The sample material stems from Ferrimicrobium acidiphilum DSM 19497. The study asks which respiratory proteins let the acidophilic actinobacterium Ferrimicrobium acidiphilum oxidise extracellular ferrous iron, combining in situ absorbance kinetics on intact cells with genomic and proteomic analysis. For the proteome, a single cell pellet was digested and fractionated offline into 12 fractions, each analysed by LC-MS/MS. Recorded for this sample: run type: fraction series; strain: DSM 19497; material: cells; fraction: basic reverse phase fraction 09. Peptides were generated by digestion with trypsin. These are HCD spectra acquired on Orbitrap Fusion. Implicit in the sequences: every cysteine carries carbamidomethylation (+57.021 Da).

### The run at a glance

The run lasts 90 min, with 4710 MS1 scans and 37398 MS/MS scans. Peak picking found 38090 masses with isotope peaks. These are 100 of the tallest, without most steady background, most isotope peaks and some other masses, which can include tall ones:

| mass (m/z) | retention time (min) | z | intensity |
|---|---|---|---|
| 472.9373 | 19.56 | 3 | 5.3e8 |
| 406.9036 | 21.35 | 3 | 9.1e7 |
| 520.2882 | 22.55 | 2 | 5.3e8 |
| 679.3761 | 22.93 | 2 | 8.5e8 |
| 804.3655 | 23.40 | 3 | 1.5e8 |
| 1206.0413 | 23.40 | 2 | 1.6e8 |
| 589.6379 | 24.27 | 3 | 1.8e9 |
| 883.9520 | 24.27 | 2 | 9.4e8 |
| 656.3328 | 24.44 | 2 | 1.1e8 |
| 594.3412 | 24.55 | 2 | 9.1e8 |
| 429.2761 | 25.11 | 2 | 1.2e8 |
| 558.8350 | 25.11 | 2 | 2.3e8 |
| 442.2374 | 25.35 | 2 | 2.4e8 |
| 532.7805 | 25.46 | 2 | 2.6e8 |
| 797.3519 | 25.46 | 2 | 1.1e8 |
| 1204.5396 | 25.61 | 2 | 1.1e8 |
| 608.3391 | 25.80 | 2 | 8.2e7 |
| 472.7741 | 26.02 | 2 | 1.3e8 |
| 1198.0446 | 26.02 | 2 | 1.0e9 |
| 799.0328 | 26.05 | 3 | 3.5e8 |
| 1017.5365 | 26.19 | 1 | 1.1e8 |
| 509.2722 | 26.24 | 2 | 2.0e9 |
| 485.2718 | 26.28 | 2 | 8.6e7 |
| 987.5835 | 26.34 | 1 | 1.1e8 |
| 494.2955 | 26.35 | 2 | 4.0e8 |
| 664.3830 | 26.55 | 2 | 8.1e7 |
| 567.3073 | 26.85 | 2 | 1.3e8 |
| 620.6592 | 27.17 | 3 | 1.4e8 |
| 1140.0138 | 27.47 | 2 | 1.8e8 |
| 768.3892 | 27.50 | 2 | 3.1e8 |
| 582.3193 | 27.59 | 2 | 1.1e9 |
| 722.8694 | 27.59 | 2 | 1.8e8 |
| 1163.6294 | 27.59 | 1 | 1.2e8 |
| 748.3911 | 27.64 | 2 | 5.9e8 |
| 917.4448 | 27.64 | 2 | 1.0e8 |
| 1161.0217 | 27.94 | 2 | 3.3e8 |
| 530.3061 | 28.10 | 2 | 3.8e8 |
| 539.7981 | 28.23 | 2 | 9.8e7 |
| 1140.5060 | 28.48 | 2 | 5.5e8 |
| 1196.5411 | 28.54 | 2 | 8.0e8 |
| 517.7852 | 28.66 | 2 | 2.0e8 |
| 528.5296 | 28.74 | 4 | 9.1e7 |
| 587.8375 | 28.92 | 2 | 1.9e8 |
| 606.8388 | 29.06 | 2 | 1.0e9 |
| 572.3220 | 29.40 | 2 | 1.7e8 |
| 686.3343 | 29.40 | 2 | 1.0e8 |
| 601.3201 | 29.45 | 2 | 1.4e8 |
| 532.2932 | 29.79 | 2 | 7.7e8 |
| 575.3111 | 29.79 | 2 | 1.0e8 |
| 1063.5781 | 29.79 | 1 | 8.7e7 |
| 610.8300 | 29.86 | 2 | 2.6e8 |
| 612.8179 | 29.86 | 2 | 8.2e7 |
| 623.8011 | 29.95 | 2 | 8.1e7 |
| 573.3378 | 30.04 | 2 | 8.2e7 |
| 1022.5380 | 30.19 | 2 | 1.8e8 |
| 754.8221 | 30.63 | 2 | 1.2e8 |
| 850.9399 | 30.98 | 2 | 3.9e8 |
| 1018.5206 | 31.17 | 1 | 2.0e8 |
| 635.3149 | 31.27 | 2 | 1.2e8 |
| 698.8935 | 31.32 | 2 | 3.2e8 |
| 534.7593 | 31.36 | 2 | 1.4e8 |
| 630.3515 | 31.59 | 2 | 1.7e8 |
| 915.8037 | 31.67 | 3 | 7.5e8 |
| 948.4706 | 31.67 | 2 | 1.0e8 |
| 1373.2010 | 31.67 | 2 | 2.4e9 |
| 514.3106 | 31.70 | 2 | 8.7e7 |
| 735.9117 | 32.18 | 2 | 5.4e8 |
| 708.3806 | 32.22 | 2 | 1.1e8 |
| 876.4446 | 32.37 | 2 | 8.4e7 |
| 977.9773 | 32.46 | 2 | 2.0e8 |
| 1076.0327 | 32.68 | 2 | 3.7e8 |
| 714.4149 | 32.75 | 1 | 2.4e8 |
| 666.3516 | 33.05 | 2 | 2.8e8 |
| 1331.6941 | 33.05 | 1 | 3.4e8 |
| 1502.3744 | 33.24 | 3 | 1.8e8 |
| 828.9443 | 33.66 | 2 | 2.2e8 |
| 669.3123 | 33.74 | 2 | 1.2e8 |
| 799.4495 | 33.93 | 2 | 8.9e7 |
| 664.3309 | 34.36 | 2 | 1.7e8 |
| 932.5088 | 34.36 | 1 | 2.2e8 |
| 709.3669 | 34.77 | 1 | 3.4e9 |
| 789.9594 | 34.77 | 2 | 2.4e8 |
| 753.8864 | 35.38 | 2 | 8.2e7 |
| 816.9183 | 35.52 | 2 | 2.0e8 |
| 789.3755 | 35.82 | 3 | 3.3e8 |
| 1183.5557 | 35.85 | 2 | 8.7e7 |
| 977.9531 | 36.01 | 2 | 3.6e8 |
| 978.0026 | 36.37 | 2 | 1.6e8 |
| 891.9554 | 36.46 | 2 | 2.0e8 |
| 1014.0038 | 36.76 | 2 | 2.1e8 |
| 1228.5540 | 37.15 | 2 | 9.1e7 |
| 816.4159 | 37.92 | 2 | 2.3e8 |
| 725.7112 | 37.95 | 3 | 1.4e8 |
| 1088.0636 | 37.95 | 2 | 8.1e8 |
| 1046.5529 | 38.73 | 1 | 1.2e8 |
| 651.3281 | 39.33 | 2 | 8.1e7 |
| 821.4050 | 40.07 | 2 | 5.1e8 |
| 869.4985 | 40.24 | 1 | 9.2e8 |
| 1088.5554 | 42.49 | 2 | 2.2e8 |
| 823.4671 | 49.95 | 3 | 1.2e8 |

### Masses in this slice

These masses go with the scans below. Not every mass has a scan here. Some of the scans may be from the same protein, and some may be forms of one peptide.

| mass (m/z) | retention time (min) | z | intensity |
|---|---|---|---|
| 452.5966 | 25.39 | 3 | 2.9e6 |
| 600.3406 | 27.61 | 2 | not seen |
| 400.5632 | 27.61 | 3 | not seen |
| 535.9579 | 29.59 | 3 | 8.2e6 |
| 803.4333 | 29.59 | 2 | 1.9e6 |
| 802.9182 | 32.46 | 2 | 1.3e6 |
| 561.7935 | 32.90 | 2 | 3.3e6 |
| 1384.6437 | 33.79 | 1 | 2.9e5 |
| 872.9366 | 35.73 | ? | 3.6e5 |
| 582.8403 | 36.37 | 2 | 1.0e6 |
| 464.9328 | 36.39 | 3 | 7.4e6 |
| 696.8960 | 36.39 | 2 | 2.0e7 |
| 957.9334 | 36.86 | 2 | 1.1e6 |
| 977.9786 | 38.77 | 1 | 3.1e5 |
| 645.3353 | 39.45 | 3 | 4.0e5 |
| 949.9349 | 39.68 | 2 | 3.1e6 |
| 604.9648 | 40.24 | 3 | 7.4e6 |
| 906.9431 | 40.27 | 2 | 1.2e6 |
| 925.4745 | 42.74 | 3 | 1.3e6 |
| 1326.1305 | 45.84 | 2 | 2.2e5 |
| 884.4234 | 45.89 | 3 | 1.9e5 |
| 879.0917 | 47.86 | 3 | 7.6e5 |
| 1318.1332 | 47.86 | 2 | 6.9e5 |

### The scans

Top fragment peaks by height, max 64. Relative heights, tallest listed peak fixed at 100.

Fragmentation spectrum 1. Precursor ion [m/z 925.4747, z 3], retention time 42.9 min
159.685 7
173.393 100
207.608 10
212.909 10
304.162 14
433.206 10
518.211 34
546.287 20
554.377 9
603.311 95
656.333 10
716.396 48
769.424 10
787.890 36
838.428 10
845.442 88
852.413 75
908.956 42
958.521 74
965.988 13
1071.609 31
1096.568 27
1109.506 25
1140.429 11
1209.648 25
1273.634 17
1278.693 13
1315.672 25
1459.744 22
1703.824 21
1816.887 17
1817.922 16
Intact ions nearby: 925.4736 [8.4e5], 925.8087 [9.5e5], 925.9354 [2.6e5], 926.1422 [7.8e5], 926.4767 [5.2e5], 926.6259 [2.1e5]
Labelled peaks:
m/z 304.162: y2
m/z 433.206: y3
m/z 546.287: y4
m/z 603.311: y5
m/z 716.396: y6
m/z 845.442: y7
m/z 958.521: y8
m/z 1071.609: y9
m/z 1315.672: y11
m/z 769.424: b7
m/z 1096.568: b10
m/z 1209.648: b11
m/z 1459.744: b13
m/z 787.890: b14++
m/z 1703.824: b15
m/z 852.413: b15++
m/z 1816.887: b16
m/z 908.956: b16++
Candidate peptides: {"IDGLVDRPTELSYDELIELGLEER": "very high, 99%"}
Source protein: Sulfoxide reductase catalytic subunit YedY (yedY2, A0A0D8FVU4)

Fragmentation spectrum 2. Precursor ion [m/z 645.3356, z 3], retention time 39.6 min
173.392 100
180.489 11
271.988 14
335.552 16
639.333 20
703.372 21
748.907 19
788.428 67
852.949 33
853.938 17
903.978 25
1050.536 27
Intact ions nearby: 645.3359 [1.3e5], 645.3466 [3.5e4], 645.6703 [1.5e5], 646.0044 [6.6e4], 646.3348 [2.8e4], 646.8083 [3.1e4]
Labelled peaks:
m/z 1050.536: y9
m/z 703.372: y12++
m/z 788.428: y14++
m/z 852.949: y15++
m/z 639.333: precursor-H2O+++
Candidate peptides: {"GATEGLIEIADTVTEMRK": "low, 60%"}
Source protein: Cob(I)yrinic acid a,c-diamide adenosyltransferase (cobO, A0A0D8FXZ1), if the peptide is right

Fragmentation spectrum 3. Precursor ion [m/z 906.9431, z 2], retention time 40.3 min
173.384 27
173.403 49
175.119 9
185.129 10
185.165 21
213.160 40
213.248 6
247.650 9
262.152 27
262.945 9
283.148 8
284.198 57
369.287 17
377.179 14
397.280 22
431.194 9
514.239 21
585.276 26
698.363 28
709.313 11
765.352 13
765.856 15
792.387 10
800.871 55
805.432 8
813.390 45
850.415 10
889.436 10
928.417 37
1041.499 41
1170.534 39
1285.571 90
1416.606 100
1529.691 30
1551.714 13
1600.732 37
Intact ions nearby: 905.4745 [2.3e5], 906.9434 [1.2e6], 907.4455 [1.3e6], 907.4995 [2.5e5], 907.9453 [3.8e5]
Labelled peaks:
m/z 175.119: y1
m/z 262.152: y2
m/z 377.179: y3
m/z 514.239: y4
m/z 585.276: y5
m/z 698.363: y6
m/z 813.390: y7
m/z 928.417: y8
m/z 1041.499: y9
m/z 1170.534: y10
m/z 1285.571: y11
m/z 1416.606: y12
m/z 1529.691: y13
m/z 765.352: y13++
m/z 1600.732: y14
m/z 800.871: y14++
m/z 850.415: y15++
m/z 213.160: b2
m/z 284.198: b3
m/z 397.280: b4
m/z 185.165: a2
m/z 369.287: a4
m/z 185.129: internal-AL
m/z 431.194: internal-ALMD
m/z 765.856: y13++ isotope
Candidate peptides: {"LVALMDELDDLAHDSR": "very high, 99%"}
Source protein: DNA repair protein RecN (recN, A0A0D8FYB3)

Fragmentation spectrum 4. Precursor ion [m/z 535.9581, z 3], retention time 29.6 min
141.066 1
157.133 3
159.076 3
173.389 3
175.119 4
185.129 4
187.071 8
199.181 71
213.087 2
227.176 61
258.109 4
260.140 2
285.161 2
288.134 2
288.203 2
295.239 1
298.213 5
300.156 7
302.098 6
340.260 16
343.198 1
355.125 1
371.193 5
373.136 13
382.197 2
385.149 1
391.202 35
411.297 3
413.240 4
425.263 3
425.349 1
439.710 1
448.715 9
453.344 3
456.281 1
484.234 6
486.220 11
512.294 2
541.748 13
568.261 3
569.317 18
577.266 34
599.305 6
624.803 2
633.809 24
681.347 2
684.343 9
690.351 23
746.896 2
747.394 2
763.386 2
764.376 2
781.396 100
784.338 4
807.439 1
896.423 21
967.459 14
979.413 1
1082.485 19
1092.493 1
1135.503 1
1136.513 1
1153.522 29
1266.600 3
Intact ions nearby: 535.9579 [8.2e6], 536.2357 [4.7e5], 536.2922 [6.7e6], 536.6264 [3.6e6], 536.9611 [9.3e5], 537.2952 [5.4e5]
Labelled peaks:
m/z 175.119: y1
m/z 288.203: y2
m/z 425.263: y3
m/z 512.294: y4
m/z 569.317: y5
m/z 285.161: y5++
m/z 684.343: y6
m/z 781.396: y7
m/z 391.202: y7++
m/z 896.423: y8
m/z 448.715: y8++
m/z 967.459: y9
m/z 484.234: y9++
m/z 1082.485: y10
m/z 541.748: y10++
m/z 1153.522: y11
m/z 577.266: y11++
m/z 1266.600: y12
m/z 633.809: y12++
m/z 690.351: y13++
m/z 746.896: y14++
m/z 227.176: b2
m/z 340.260: b3
m/z 453.344: b4
m/z 763.386: y7-H2O
m/z 764.376: y7-NH3
m/z 382.197: y7-H2O++
m/z 439.710: y8-H2O++
m/z 568.261: y11-H2O++
m/z 624.803: y12-H2O++
m/z 681.347: y13-H2O++
m/z 199.181: a2
m/z 425.349: a4
m/z 157.133: internal-LA-CO
m/z 159.076: internal-AD-CO
m/z 185.129: internal-LA
m/z 187.071: internal-AD
m/z 213.087: internal-DP
m/z 258.109: internal-ADA
m/z 298.213: internal-ILA
m/z 300.156: internal-LAD
m/z 302.098: internal-DAD
m/z 371.193: internal-LADA
m/z 373.136: internal-ADAD
m/z 411.297: internal-IILA
m/z 413.240: internal-ILAD
m/z 747.394: y14++ isotope
Candidate peptides: {"IIILADADPDGSHIR": "very high, 99%"}
Source protein: DNA topoisomerase (ATP-hydrolyzing) (gyrBR, A0A0D8FW09)

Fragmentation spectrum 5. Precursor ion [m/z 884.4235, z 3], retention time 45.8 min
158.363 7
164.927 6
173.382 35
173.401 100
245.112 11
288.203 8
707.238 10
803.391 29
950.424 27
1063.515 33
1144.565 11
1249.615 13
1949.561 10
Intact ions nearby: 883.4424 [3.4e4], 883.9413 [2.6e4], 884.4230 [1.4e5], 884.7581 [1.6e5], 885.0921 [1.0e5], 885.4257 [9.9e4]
Labelled peaks:
m/z 288.203: y2
m/z 803.391: y7
m/z 950.424: y8
m/z 1063.515: y9
m/z 1249.615: y11
m/z 1144.565: y10-H2O
Candidate peptides: {"VTVEQASIADEVCSVLM(ox)GDDVELR": "low, 60%"}
Source protein: DNA topoisomerase (ATP-hydrolyzing) (gyrBR, A0A0D8FW09), if the peptide is right

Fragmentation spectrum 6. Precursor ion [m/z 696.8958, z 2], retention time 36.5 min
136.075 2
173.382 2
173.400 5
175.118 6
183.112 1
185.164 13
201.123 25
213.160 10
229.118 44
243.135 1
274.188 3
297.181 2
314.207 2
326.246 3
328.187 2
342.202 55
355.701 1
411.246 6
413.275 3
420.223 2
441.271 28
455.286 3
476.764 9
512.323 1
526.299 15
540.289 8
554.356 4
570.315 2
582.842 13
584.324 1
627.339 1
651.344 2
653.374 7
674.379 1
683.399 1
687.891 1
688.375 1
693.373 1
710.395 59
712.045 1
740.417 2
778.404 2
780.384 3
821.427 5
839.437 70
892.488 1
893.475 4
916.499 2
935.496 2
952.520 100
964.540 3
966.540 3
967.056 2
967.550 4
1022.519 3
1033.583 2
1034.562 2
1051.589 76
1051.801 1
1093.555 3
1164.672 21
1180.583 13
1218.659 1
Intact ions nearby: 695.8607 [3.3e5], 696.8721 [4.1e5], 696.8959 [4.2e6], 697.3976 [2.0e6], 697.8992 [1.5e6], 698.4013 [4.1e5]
Labelled peaks:
m/z 175.118: y1
m/z 274.188: y2
m/z 411.246: y3
m/z 540.289: y4
m/z 653.374: y5
m/z 710.395: y6
m/z 355.701: y6++
m/z 839.437: y7
m/z 420.223: y7++
m/z 952.520: y8
m/z 476.764: y8++
m/z 1051.589: y9
m/z 526.299: y9++
m/z 1164.672: y10
m/z 582.842: y10++
m/z 229.118: b2
m/z 342.202: b3
m/z 441.271: b4
m/z 554.356: b5
m/z 683.399: b6
m/z 740.417: b7
m/z 693.373: y6-NH3
m/z 821.427: y7-H2O
m/z 935.496: y8-NH3
m/z 1033.583: y9-H2O
m/z 1034.562: y9-NH3
m/z 964.540: b9-H2O
m/z 201.123: a2
m/z 314.207: a3
m/z 413.275: a4
m/z 687.891: precursor-H2O++
m/z 243.135: internal-LE
m/z 326.246: internal-IIV
m/z 455.286: internal-IVLE
Candidate peptides: {"DIIVLEGLEHVR": "very high, 99%"}
Source protein: DNA topoisomerase (ATP-hydrolyzing) (gyrBR, A0A0D8FW09)
Probably co-isolated: VLSAEIEALYER (2+, m/z 696.87): b2 213.160, y5 651.344, y6 780.384, y7 893.475, y8 1022.519, y9 1093.555, y10 1180.583

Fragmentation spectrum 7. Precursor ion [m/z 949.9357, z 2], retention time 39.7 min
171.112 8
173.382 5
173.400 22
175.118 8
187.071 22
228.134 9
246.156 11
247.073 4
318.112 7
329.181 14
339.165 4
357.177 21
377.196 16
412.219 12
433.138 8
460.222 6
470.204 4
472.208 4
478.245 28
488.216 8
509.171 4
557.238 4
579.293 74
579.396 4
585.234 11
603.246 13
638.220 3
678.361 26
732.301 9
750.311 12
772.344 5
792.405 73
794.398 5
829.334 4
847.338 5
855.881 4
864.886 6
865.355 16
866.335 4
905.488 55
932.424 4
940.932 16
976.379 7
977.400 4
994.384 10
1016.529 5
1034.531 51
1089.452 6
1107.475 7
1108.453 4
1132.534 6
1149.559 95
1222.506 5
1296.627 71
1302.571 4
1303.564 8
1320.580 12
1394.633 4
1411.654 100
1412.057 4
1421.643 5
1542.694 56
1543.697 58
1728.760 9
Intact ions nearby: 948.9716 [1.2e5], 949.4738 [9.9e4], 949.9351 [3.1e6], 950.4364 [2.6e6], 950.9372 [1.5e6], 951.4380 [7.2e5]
Labelled peaks:
m/z 175.118: y1
m/z 246.156: y2
m/z 377.196: y3
m/z 478.245: y4
m/z 579.293: y5
m/z 678.361: y6
m/z 792.405: y7
m/z 905.488: y8
m/z 1034.531: y9
m/z 1149.559: y10
m/z 1296.627: y11
m/z 1411.654: y12
m/z 1542.694: y13
m/z 1728.760: y15
m/z 864.886: y15++
m/z 171.112: b2
m/z 228.134: b3
m/z 357.177: b4
m/z 488.216: b5
m/z 603.246: b6
m/z 750.311: b7
m/z 994.384: b9
m/z 1107.475: b10
m/z 1320.580: b12
m/z 1016.529: y9-H2O
m/z 1132.534: y10-NH3
m/z 1394.633: y12-NH3
m/z 855.881: y15-H2O++
m/z 339.165: b4-H2O
m/z 470.204: b5-H2O
m/z 585.234: b6-H2O
m/z 732.301: b7-H2O
m/z 847.338: b8-H2O
m/z 976.379: b9-H2O
m/z 1089.452: b10-H2O
m/z 1302.571: b12-H2O
m/z 1303.564: b12-NH3
m/z 329.181: a4
m/z 460.222: a5
m/z 940.932: precursor-H2O++
m/z 187.071: internal-GE
m/z 247.073: internal-MD
m/z 318.112: internal-GEM
m/z 433.138: internal-GEMD
m/z 472.208: internal-DELN
m/z 509.171: internal-MDFD
m/z 1543.697: y13 isotope
Candidate peptides: {"GLGEMDFDELNVTTMAR": "very high, 99%"}
Source protein: DNA topoisomerase (ATP-hydrolyzing) (gyrBR, A0A0D8FW09)

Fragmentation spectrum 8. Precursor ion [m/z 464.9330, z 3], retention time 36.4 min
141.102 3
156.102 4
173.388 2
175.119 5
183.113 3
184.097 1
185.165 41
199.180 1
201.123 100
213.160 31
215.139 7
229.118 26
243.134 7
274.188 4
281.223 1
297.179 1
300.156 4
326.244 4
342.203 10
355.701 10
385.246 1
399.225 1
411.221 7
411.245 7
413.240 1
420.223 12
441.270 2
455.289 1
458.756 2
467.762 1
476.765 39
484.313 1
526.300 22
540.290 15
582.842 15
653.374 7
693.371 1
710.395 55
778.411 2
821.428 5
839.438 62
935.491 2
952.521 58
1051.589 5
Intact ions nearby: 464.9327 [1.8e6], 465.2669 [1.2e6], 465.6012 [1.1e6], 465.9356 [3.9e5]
Same neutral mass as scan 6, at another charge and at about the same time. The peaks in common include that scan's y6++, y7, y7++, y8, y8++, y9, y9++ and y10++.
Labelled peaks:
m/z 175.119: y1
m/z 274.188: y2
m/z 411.245: y3
m/z 540.290: y4
m/z 653.374: y5
m/z 710.395: y6
m/z 355.701: y6++
m/z 839.438: y7
m/z 420.223: y7++
m/z 952.521: y8
m/z 476.765: y8++
m/z 1051.589: y9
m/z 526.300: y9++
m/z 582.842: y10++
m/z 229.118: b2
m/z 342.203: b3
m/z 441.270: b4
m/z 693.371: y6-NH3
m/z 821.428: y7-H2O
m/z 411.221: y7-H2O++
m/z 935.491: y8-NH3
m/z 467.762: y8-H2O++
m/z 201.123: a2
m/z 185.165: internal-IV-CO
m/z 213.160: internal-IV
m/z 215.139: internal-LE-CO
m/z 243.134: internal-LE
m/z 300.156: internal-LEG
m/z 326.244: internal-IIV
m/z 399.225: internal-VLEG
m/z 413.240: internal-LEGL
m/z 455.289: internal-IVLE
Candidate peptides: {"DIIVLEGLEHVR": "very high, 99%"}
Source protein: DNA topoisomerase (ATP-hydrolyzing) (gyrBR, A0A0D8FW09)

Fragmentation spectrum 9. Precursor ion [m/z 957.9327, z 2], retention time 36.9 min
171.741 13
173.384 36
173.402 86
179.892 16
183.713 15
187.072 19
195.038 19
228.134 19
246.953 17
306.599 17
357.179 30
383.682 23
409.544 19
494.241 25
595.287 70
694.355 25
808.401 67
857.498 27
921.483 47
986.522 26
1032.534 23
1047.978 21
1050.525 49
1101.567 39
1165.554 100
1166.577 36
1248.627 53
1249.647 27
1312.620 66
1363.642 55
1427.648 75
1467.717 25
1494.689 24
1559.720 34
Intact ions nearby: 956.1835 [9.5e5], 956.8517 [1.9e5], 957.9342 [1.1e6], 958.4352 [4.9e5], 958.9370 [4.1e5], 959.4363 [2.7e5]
Against scan 7, the neutral mass is about 15.99 Da heavier. Recurring here: that scan's b3 and b4. Shifted by that mass: that scan's y4 to 494.241, y5 to 595.287, y6 to 694.355, y7 to 808.401, y8 to 921.483.
Labelled peaks:
m/z 494.241: y4
m/z 595.287: y5
m/z 694.355: y6
m/z 808.401: y7
m/z 921.483: y8
m/z 1050.525: y9
m/z 1165.554: y10
m/z 1312.620: y11
m/z 1427.648: y12
m/z 228.134: b3
m/z 357.179: b4
m/z 986.522: y9-CH4SO
m/z 1248.627: y11-CH4SO
m/z 1363.642: y12-CH4SO
m/z 1494.689: y13-CH4SO
m/z 187.072: internal-GE
Candidate peptides: {"GLGEMDFDELNVTTM(ox)AR": "very high, 99%"}
Source protein: DNA topoisomerase (ATP-hydrolyzing) (gyrBR, A0A0D8FW09)

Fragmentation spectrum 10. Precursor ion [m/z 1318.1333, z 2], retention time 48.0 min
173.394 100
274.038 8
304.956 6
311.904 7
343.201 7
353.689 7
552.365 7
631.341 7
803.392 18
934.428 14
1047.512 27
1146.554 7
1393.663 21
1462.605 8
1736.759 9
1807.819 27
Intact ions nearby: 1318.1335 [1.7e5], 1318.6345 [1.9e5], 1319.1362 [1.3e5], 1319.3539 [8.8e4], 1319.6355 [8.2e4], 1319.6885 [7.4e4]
Labelled peaks:
m/z 631.341: y5
m/z 803.392: y7
m/z 934.428: y8
m/z 1047.512: y9
m/z 1807.819: y16
Candidate peptides: {"VTVEQASIADEVCSVLMGDDVELR": "high, 90%"}
Source protein: DNA topoisomerase (ATP-hydrolyzing) (gyrBR, A0A0D8FW09)

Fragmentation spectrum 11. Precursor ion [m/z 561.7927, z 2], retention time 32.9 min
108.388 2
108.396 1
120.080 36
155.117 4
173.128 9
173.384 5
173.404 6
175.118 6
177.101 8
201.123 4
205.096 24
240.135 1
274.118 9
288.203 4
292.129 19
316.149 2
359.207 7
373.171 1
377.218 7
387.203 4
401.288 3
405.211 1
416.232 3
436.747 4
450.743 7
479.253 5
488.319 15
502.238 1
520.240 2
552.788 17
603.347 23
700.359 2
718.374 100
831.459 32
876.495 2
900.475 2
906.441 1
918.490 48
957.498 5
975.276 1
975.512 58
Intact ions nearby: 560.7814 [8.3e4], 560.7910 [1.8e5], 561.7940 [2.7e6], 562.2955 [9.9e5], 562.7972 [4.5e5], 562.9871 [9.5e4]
Labelled peaks:
m/z 175.118: y1
m/z 288.203: y2
m/z 401.288: y3
m/z 488.319: y4
m/z 603.347: y5
m/z 718.374: y6
m/z 831.459: y7
m/z 416.232: y7++
m/z 918.490: y8
m/z 975.512: y9
m/z 205.096: b2
m/z 292.129: b3
m/z 405.211: b4
m/z 520.240: b5
m/z 700.359: y6-H2O
m/z 900.475: y8-H2O
m/z 450.743: y8-H2O++
m/z 957.498: y9-H2O
m/z 479.253: y9-H2O++
m/z 274.118: b3-H2O
m/z 387.203: b4-H2O
m/z 177.101: a2
m/z 377.218: a4
m/z 552.788: precursor-H2O++
m/z 173.128: internal-SI-CO
m/z 201.123: internal-SI
m/z 316.149: internal-SID
m/z 373.171: internal-GSID
m/z 120.080: immonium F
Candidate peptides: {"FGSIDDSLLR": "very high, 99%"}
Source protein: DNA repair protein RecN (recN, A0A0D8FYB3)

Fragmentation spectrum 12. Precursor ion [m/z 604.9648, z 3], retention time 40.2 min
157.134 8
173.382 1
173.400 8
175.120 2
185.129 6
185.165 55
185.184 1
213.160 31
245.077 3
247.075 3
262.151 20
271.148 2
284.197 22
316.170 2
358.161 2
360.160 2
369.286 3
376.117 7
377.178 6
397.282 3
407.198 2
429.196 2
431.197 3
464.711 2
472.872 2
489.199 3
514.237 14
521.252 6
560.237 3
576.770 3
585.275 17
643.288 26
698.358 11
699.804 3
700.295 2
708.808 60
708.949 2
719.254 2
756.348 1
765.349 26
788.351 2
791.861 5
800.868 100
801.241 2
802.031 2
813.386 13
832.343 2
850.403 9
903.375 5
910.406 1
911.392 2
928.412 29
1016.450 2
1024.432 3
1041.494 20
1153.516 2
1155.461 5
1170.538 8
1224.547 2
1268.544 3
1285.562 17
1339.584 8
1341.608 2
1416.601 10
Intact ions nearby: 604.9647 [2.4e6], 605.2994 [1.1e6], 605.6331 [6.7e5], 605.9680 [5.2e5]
Same neutral mass as scan 3, in a different charge state and at about the same time. Shared peaks include that scan's y8, y9, y10, y11, y12, y13++, y14++ and y15++.
Labelled peaks:
m/z 175.120: y1
m/z 262.151: y2
m/z 377.178: y3
m/z 514.237: y4
m/z 585.275: y5
m/z 698.358: y6
m/z 813.386: y7
m/z 407.198: y7++
m/z 928.412: y8
m/z 464.711: y8++
m/z 1041.494: y9
m/z 521.252: y9++
m/z 1170.538: y10
m/z 1285.562: y11
m/z 643.288: y11++
m/z 1416.601: y12
m/z 708.808: y12++
m/z 765.349: y13++
m/z 800.868: y14++
m/z 850.403: y15++
m/z 213.160: b2
m/z 284.197: b3
m/z 397.282: b4
m/z 910.406: y8-H2O
m/z 911.392: y8-NH3
m/z 1153.516: y10-NH3
m/z 576.770: y10-H2O++
m/z 1268.544: y11-NH3
m/z 699.804: y12-H2O++
m/z 700.295: y12-NH3++
m/z 756.348: y13-H2O++
m/z 791.861: y14-H2O++
m/z 185.165: a2
m/z 369.286: a4
m/z 157.134: internal-AL-CO
m/z 185.129: internal-AL
m/z 245.077: internal-DE
m/z 247.075: internal-MD
m/z 316.170: internal-ALM
m/z 358.161: internal-DEL
m/z 360.160: internal-LMD
m/z 376.117: internal-MDE
m/z 431.197: internal-ALMD
m/z 489.199: internal-LMDE
Candidate peptides: {"LVALMDELDDLAHDSR": "very high, 99%"}
Source protein: DNA repair protein RecN (recN, A0A0D8FYB3)

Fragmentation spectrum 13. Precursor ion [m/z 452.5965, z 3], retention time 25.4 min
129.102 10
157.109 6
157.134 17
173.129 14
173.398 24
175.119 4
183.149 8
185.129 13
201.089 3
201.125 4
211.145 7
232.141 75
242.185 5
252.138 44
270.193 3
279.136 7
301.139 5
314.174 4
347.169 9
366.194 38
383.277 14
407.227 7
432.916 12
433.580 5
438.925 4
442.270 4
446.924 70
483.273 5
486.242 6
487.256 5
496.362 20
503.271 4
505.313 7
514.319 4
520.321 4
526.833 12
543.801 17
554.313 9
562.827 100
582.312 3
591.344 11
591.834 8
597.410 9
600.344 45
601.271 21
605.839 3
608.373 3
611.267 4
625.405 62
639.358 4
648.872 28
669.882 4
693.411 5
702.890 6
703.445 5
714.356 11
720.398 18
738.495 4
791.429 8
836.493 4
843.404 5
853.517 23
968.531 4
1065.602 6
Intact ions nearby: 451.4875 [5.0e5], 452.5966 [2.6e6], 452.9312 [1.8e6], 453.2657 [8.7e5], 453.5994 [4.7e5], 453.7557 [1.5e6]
Labelled peaks:
m/z 175.119: y1
m/z 232.141: y2
m/z 347.169: y3
m/z 503.271: y4
m/z 252.138: y4++
m/z 366.194: y6++
m/z 487.256: y8++
m/z 543.801: y9++
m/z 600.344: y10++
m/z 270.193: b2
m/z 383.277: b3
m/z 496.362: b4
m/z 625.405: b5
m/z 738.495: b6
m/z 853.517: b7
m/z 505.313: b8++
m/z 562.827: b9++
m/z 591.344: b10++
m/z 157.109: y1-H2O
m/z 486.242: y4-NH3
m/z 601.271: y5-NH3
m/z 301.139: y5-NH3++
m/z 714.356: y6-NH3
m/z 843.404: y7-NH3
m/z 591.834: y10-NH3++
m/z 608.373: b5-NH3
m/z 836.493: b7-NH3
m/z 554.313: b9-NH3++
m/z 597.410: a5
m/z 446.924: precursor-NH3+++
Candidate peptides: {"RLLLEIDRDGR": "very high, 99%"}
Source protein: DNA topoisomerase (ATP-hydrolyzing) (gyrBR, A0A0D8FW09)

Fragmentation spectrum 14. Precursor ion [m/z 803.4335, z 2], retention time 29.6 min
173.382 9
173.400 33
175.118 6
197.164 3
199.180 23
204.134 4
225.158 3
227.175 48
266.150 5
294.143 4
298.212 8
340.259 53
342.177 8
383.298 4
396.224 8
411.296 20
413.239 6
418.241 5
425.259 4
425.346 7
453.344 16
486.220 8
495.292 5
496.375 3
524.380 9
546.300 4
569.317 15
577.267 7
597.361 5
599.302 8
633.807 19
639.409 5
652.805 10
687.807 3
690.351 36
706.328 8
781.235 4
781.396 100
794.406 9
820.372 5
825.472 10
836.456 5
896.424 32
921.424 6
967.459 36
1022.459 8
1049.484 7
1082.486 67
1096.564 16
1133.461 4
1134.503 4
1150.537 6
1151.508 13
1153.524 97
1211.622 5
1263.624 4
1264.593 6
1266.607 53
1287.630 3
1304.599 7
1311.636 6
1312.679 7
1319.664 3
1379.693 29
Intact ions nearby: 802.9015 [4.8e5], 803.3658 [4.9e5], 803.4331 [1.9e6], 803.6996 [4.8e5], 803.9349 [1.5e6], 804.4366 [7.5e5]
The same neutral mass as scan 4, in a different charge state and at about the same time. Shared peaks include scan 4's y8, y9, y10, y11, y11++, y12, y12++ and y13++.
Labelled peaks:
m/z 175.118: y1
m/z 425.259: y3
m/z 569.317: y5
m/z 781.396: y7
m/z 896.424: y8
m/z 967.459: y9
m/z 1082.486: y10
m/z 1153.524: y11
m/z 577.267: y11++
m/z 1266.607: y12
m/z 633.807: y12++
m/z 1379.693: y13
m/z 690.351: y13++
m/z 227.175: b2
m/z 340.259: b3
m/z 453.344: b4
m/z 524.380: b5
m/z 639.409: b6
m/z 825.472: b8
m/z 199.180: a2
m/z 425.346: a4
m/z 298.212: internal-ILA
m/z 411.296: internal-IILA
m/z 413.239: internal-ILAD
Candidate peptides: {"IIILADADPDGSHIR": "very high, 99%"}
Source protein: DNA topoisomerase (ATP-hydrolyzing) (gyrBR, A0A0D8FW09)

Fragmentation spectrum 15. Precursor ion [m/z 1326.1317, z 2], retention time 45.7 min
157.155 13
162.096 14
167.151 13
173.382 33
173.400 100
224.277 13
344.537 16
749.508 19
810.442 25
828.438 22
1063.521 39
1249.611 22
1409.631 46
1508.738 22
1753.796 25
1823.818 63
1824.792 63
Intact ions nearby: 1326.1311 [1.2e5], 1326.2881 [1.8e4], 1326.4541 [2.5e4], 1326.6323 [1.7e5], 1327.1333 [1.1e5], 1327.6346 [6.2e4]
Labelled peaks:
m/z 1063.521: y9
m/z 1249.611: y11
m/z 1409.631: y12
m/z 1508.738: y13
m/z 1823.818: y16
m/z 828.438: b8
m/z 810.442: b8-H2O
Candidate peptides: {"VTVEQASIADEVCSVLM(ox)GDDVELR": "low, 60%"}
Source protein: DNA topoisomerase (ATP-hydrolyzing) (gyrBR, A0A0D8FW09), if the peptide is right

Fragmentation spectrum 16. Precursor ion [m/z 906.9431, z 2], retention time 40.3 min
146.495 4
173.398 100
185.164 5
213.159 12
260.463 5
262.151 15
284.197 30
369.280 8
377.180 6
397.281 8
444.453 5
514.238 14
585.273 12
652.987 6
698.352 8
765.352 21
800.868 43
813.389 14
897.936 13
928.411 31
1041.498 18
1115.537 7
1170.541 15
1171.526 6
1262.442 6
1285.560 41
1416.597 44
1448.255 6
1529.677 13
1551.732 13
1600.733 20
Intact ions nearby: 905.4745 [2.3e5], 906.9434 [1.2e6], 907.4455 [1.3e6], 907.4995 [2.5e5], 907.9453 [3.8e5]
The same precursor as scan 3 and at about the same time. Shared peaks include scan 3's y9, y10, y11, y12, y13, y13++, y14 and y14++.
Labelled peaks:
m/z 262.151: y2
m/z 377.180: y3
m/z 514.238: y4
m/z 585.273: y5
m/z 698.352: y6
m/z 813.389: y7
m/z 928.411: y8
m/z 1041.498: y9
m/z 1170.541: y10
m/z 1285.560: y11
m/z 1416.597: y12
m/z 1529.677: y13
m/z 765.352: y13++
m/z 1600.733: y14
m/z 800.868: y14++
m/z 213.159: b2
m/z 284.197: b3
m/z 397.281: b4
m/z 1115.537: b10
m/z 1551.732: b14
m/z 185.164: a2
m/z 897.936: precursor-H2O++
Candidate peptides: {"LVALMDELDDLAHDSR": "very high, 99%"}
Source protein: DNA repair protein RecN (recN, A0A0D8FYB3)

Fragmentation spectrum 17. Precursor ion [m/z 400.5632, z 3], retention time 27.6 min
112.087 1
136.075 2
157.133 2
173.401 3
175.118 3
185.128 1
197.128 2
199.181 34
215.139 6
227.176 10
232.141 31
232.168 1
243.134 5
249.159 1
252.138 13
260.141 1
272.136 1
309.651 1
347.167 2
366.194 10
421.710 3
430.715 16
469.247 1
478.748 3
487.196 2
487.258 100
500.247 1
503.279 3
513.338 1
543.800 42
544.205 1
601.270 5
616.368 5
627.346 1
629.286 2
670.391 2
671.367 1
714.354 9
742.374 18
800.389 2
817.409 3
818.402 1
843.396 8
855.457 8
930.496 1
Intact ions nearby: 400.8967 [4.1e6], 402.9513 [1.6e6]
Compared with scan 13, the neutral mass is about 156.10 Da lighter. The peaks in common include scan 13's y1, y2, y3, y4++, y6++, y8++ and y9++. Moved by the same mass: that scan's b3 to 227.176 (b2 here).
Labelled peaks:
m/z 175.118: y1
m/z 232.141: y2
m/z 347.167: y3
m/z 252.138: y4++
m/z 309.651: y5++
m/z 366.194: y6++
m/z 430.715: y7++
m/z 487.258: y8++
m/z 543.800: y9++
m/z 227.176: b2
m/z 243.134: y4-H2O++
m/z 601.270: y5-NH3
m/z 714.354: y6-NH3
m/z 843.396: y7-NH3
m/z 421.710: y7-H2O++
m/z 478.748: y8-NH3++
m/z 199.181: a2
m/z 272.136: internal-DR
m/z 500.247: internal-IDRD
m/z 112.087: immonium R-NH3
Candidate peptides: {"LLLEIDRDGR": "very high, 99%"}
Source protein: DNA topoisomerase (ATP-hydrolyzing) (gyrBR, A0A0D8FW09)

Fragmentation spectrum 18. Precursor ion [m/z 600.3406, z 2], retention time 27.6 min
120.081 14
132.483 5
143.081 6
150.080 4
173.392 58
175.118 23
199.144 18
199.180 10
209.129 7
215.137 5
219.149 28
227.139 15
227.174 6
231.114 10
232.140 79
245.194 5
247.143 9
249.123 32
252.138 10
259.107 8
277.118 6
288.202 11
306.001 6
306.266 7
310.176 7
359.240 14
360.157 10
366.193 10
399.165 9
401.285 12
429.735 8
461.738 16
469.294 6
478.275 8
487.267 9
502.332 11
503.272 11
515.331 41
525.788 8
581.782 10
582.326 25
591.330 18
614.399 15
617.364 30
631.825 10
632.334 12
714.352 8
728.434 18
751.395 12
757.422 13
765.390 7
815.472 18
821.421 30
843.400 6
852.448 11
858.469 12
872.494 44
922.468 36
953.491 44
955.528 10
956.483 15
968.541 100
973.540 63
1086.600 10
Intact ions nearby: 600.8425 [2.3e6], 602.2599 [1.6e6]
Same neutral mass as scan 17, in a different charge state and at about the same time. Recurring here: scan 17's b2, y1, y2 and y6++.
Labelled peaks:
m/z 175.118: y1
m/z 232.140: y2
m/z 503.272: y4
m/z 366.193: y6++
m/z 1086.600: y9
m/z 227.174: b2
m/z 469.294: b4
m/z 968.541: b8
m/z 714.352: y6-NH3
m/z 843.400: y7-NH3
m/z 956.483: y8-NH3
m/z 199.180: a2
m/z 591.330: precursor-H2O++
Candidate peptides: {"LLLEIDRDGR": "very high, 99%"}
Source protein: DNA topoisomerase (ATP-hydrolyzing) (gyrBR, A0A0D8FW09)

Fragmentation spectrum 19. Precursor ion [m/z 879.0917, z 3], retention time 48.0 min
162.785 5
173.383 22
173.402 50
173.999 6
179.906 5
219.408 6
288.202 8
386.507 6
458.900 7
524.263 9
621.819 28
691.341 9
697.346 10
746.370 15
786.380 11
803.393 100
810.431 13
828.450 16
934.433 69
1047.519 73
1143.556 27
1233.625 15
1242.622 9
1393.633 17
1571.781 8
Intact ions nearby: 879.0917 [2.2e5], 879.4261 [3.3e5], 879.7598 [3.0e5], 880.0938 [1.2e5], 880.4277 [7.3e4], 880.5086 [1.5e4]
Same neutral mass as scan 10, in a different charge state and at about the same time. The peaks in common include scan 10's y7, y8 and y9.
Labelled peaks:
m/z 288.202: y2
m/z 746.370: y6
m/z 803.393: y7
m/z 934.433: y8
m/z 1047.519: y9
m/z 524.263: y9++
m/z 1233.625: y11
m/z 828.450: b8
m/z 1143.556: b11
m/z 1242.622: b12
m/z 697.346: b7-H2O
m/z 810.431: b8-H2O
Candidate peptides: {"VTVEQASIADEVCSVLMGDDVELR": "high, 90%"}
Source protein: DNA topoisomerase (ATP-hydrolyzing) (gyrBR, A0A0D8FW09)

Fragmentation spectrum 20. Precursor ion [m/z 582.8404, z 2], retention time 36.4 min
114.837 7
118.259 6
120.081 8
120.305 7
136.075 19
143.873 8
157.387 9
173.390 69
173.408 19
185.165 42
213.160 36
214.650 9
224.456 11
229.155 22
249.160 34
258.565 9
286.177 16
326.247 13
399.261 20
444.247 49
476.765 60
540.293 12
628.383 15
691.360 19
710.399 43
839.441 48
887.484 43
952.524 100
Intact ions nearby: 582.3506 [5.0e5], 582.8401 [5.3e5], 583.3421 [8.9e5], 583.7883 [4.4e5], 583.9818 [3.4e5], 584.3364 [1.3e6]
Against scan 6, the neutral mass is about 228.11 Da lighter. The two peak together, so the shorter may have broken off the longer in the ion source. Recurring here: scan 6's y4, y6, y7, y8 and y8++. Moved by the same mass: scan 6's b4 to 213.160 (b2 here), b5 to 326.247 (b3 here).
Labelled peaks:
m/z 540.293: y4
m/z 710.399: y6
m/z 839.441: y7
m/z 952.524: y8
m/z 476.765: y8++
m/z 213.160: b2
m/z 326.247: b3
m/z 185.165: a2
Candidate peptides: {"IVLEGLEHVR": "moderate, 80%"}
Source protein: DNA topoisomerase (ATP-hydrolyzing) (gyrBR, A0A0D8FW09), if the peptide is right

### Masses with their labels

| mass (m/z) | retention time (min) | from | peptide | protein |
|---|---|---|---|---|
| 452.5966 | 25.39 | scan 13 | RLLLEIDRDGR | gyrBR |
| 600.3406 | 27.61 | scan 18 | LLLEIDRDGR | gyrBR |
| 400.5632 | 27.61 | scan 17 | LLLEIDRDGR | gyrBR |
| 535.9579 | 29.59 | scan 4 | IIILADADPDGSHIR | gyrBR |
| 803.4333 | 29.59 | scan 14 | IIILADADPDGSHIR | gyrBR |
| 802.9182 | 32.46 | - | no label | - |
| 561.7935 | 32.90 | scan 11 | FGSIDDSLLR | recN |
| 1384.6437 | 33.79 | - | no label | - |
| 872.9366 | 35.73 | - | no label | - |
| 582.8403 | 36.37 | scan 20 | IVLEGLEHVR (uncertain) | gyrBR, if the peptide is right |
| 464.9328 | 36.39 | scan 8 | DIIVLEGLEHVR | gyrBR |
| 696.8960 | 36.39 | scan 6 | DIIVLEGLEHVR | gyrBR |
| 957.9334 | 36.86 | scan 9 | GLGEMDFDELNVTTM(ox)AR | gyrBR |
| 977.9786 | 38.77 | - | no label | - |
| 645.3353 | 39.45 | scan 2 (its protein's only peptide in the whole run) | GATEGLIEIADTVTEMRK (uncertain) | cobO, if the peptide is right (rests on one peptide) |
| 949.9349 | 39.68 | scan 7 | GLGEMDFDELNVTTMAR | gyrBR |
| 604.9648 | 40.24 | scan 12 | LVALMDELDDLAHDSR | recN |
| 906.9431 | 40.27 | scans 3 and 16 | LVALMDELDDLAHDSR | recN |
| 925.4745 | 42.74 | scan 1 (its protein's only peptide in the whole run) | IDGLVDRPTELSYDELIELGLEER | yedY2 (rests on one peptide) |
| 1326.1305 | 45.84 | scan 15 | VTVEQASIADEVCSVLM(ox)GDDVELR (uncertain) | gyrBR, if the peptide is right |
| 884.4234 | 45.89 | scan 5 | VTVEQASIADEVCSVLM(ox)GDDVELR (uncertain) | gyrBR, if the peptide is right |
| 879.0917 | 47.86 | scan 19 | VTVEQASIADEVCSVLMGDDVELR | gyrBR |
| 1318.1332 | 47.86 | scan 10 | VTVEQASIADEVCSVLMGDDVELR | gyrBR |

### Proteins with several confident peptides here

- Scans 3, 11, 12 and 16: 2 peptides of DNA repair protein RecN (recN, A0A0D8FYB3). These scans cover residues 133-142 and 245-260 of its 527 residues.
- Scans 4, 6, 7, 8, 9, 10, 13, 14, 17, 18 and 19: 6 peptides of DNA topoisomerase (ATP-hydrolyzing) (gyrBR, A0A0D8FW09). These scans cover residues 13-24, 133-143, 501-515, 579-595 and 603-626 of its 642 residues. Scans 5, 15 and 20 may belong here too.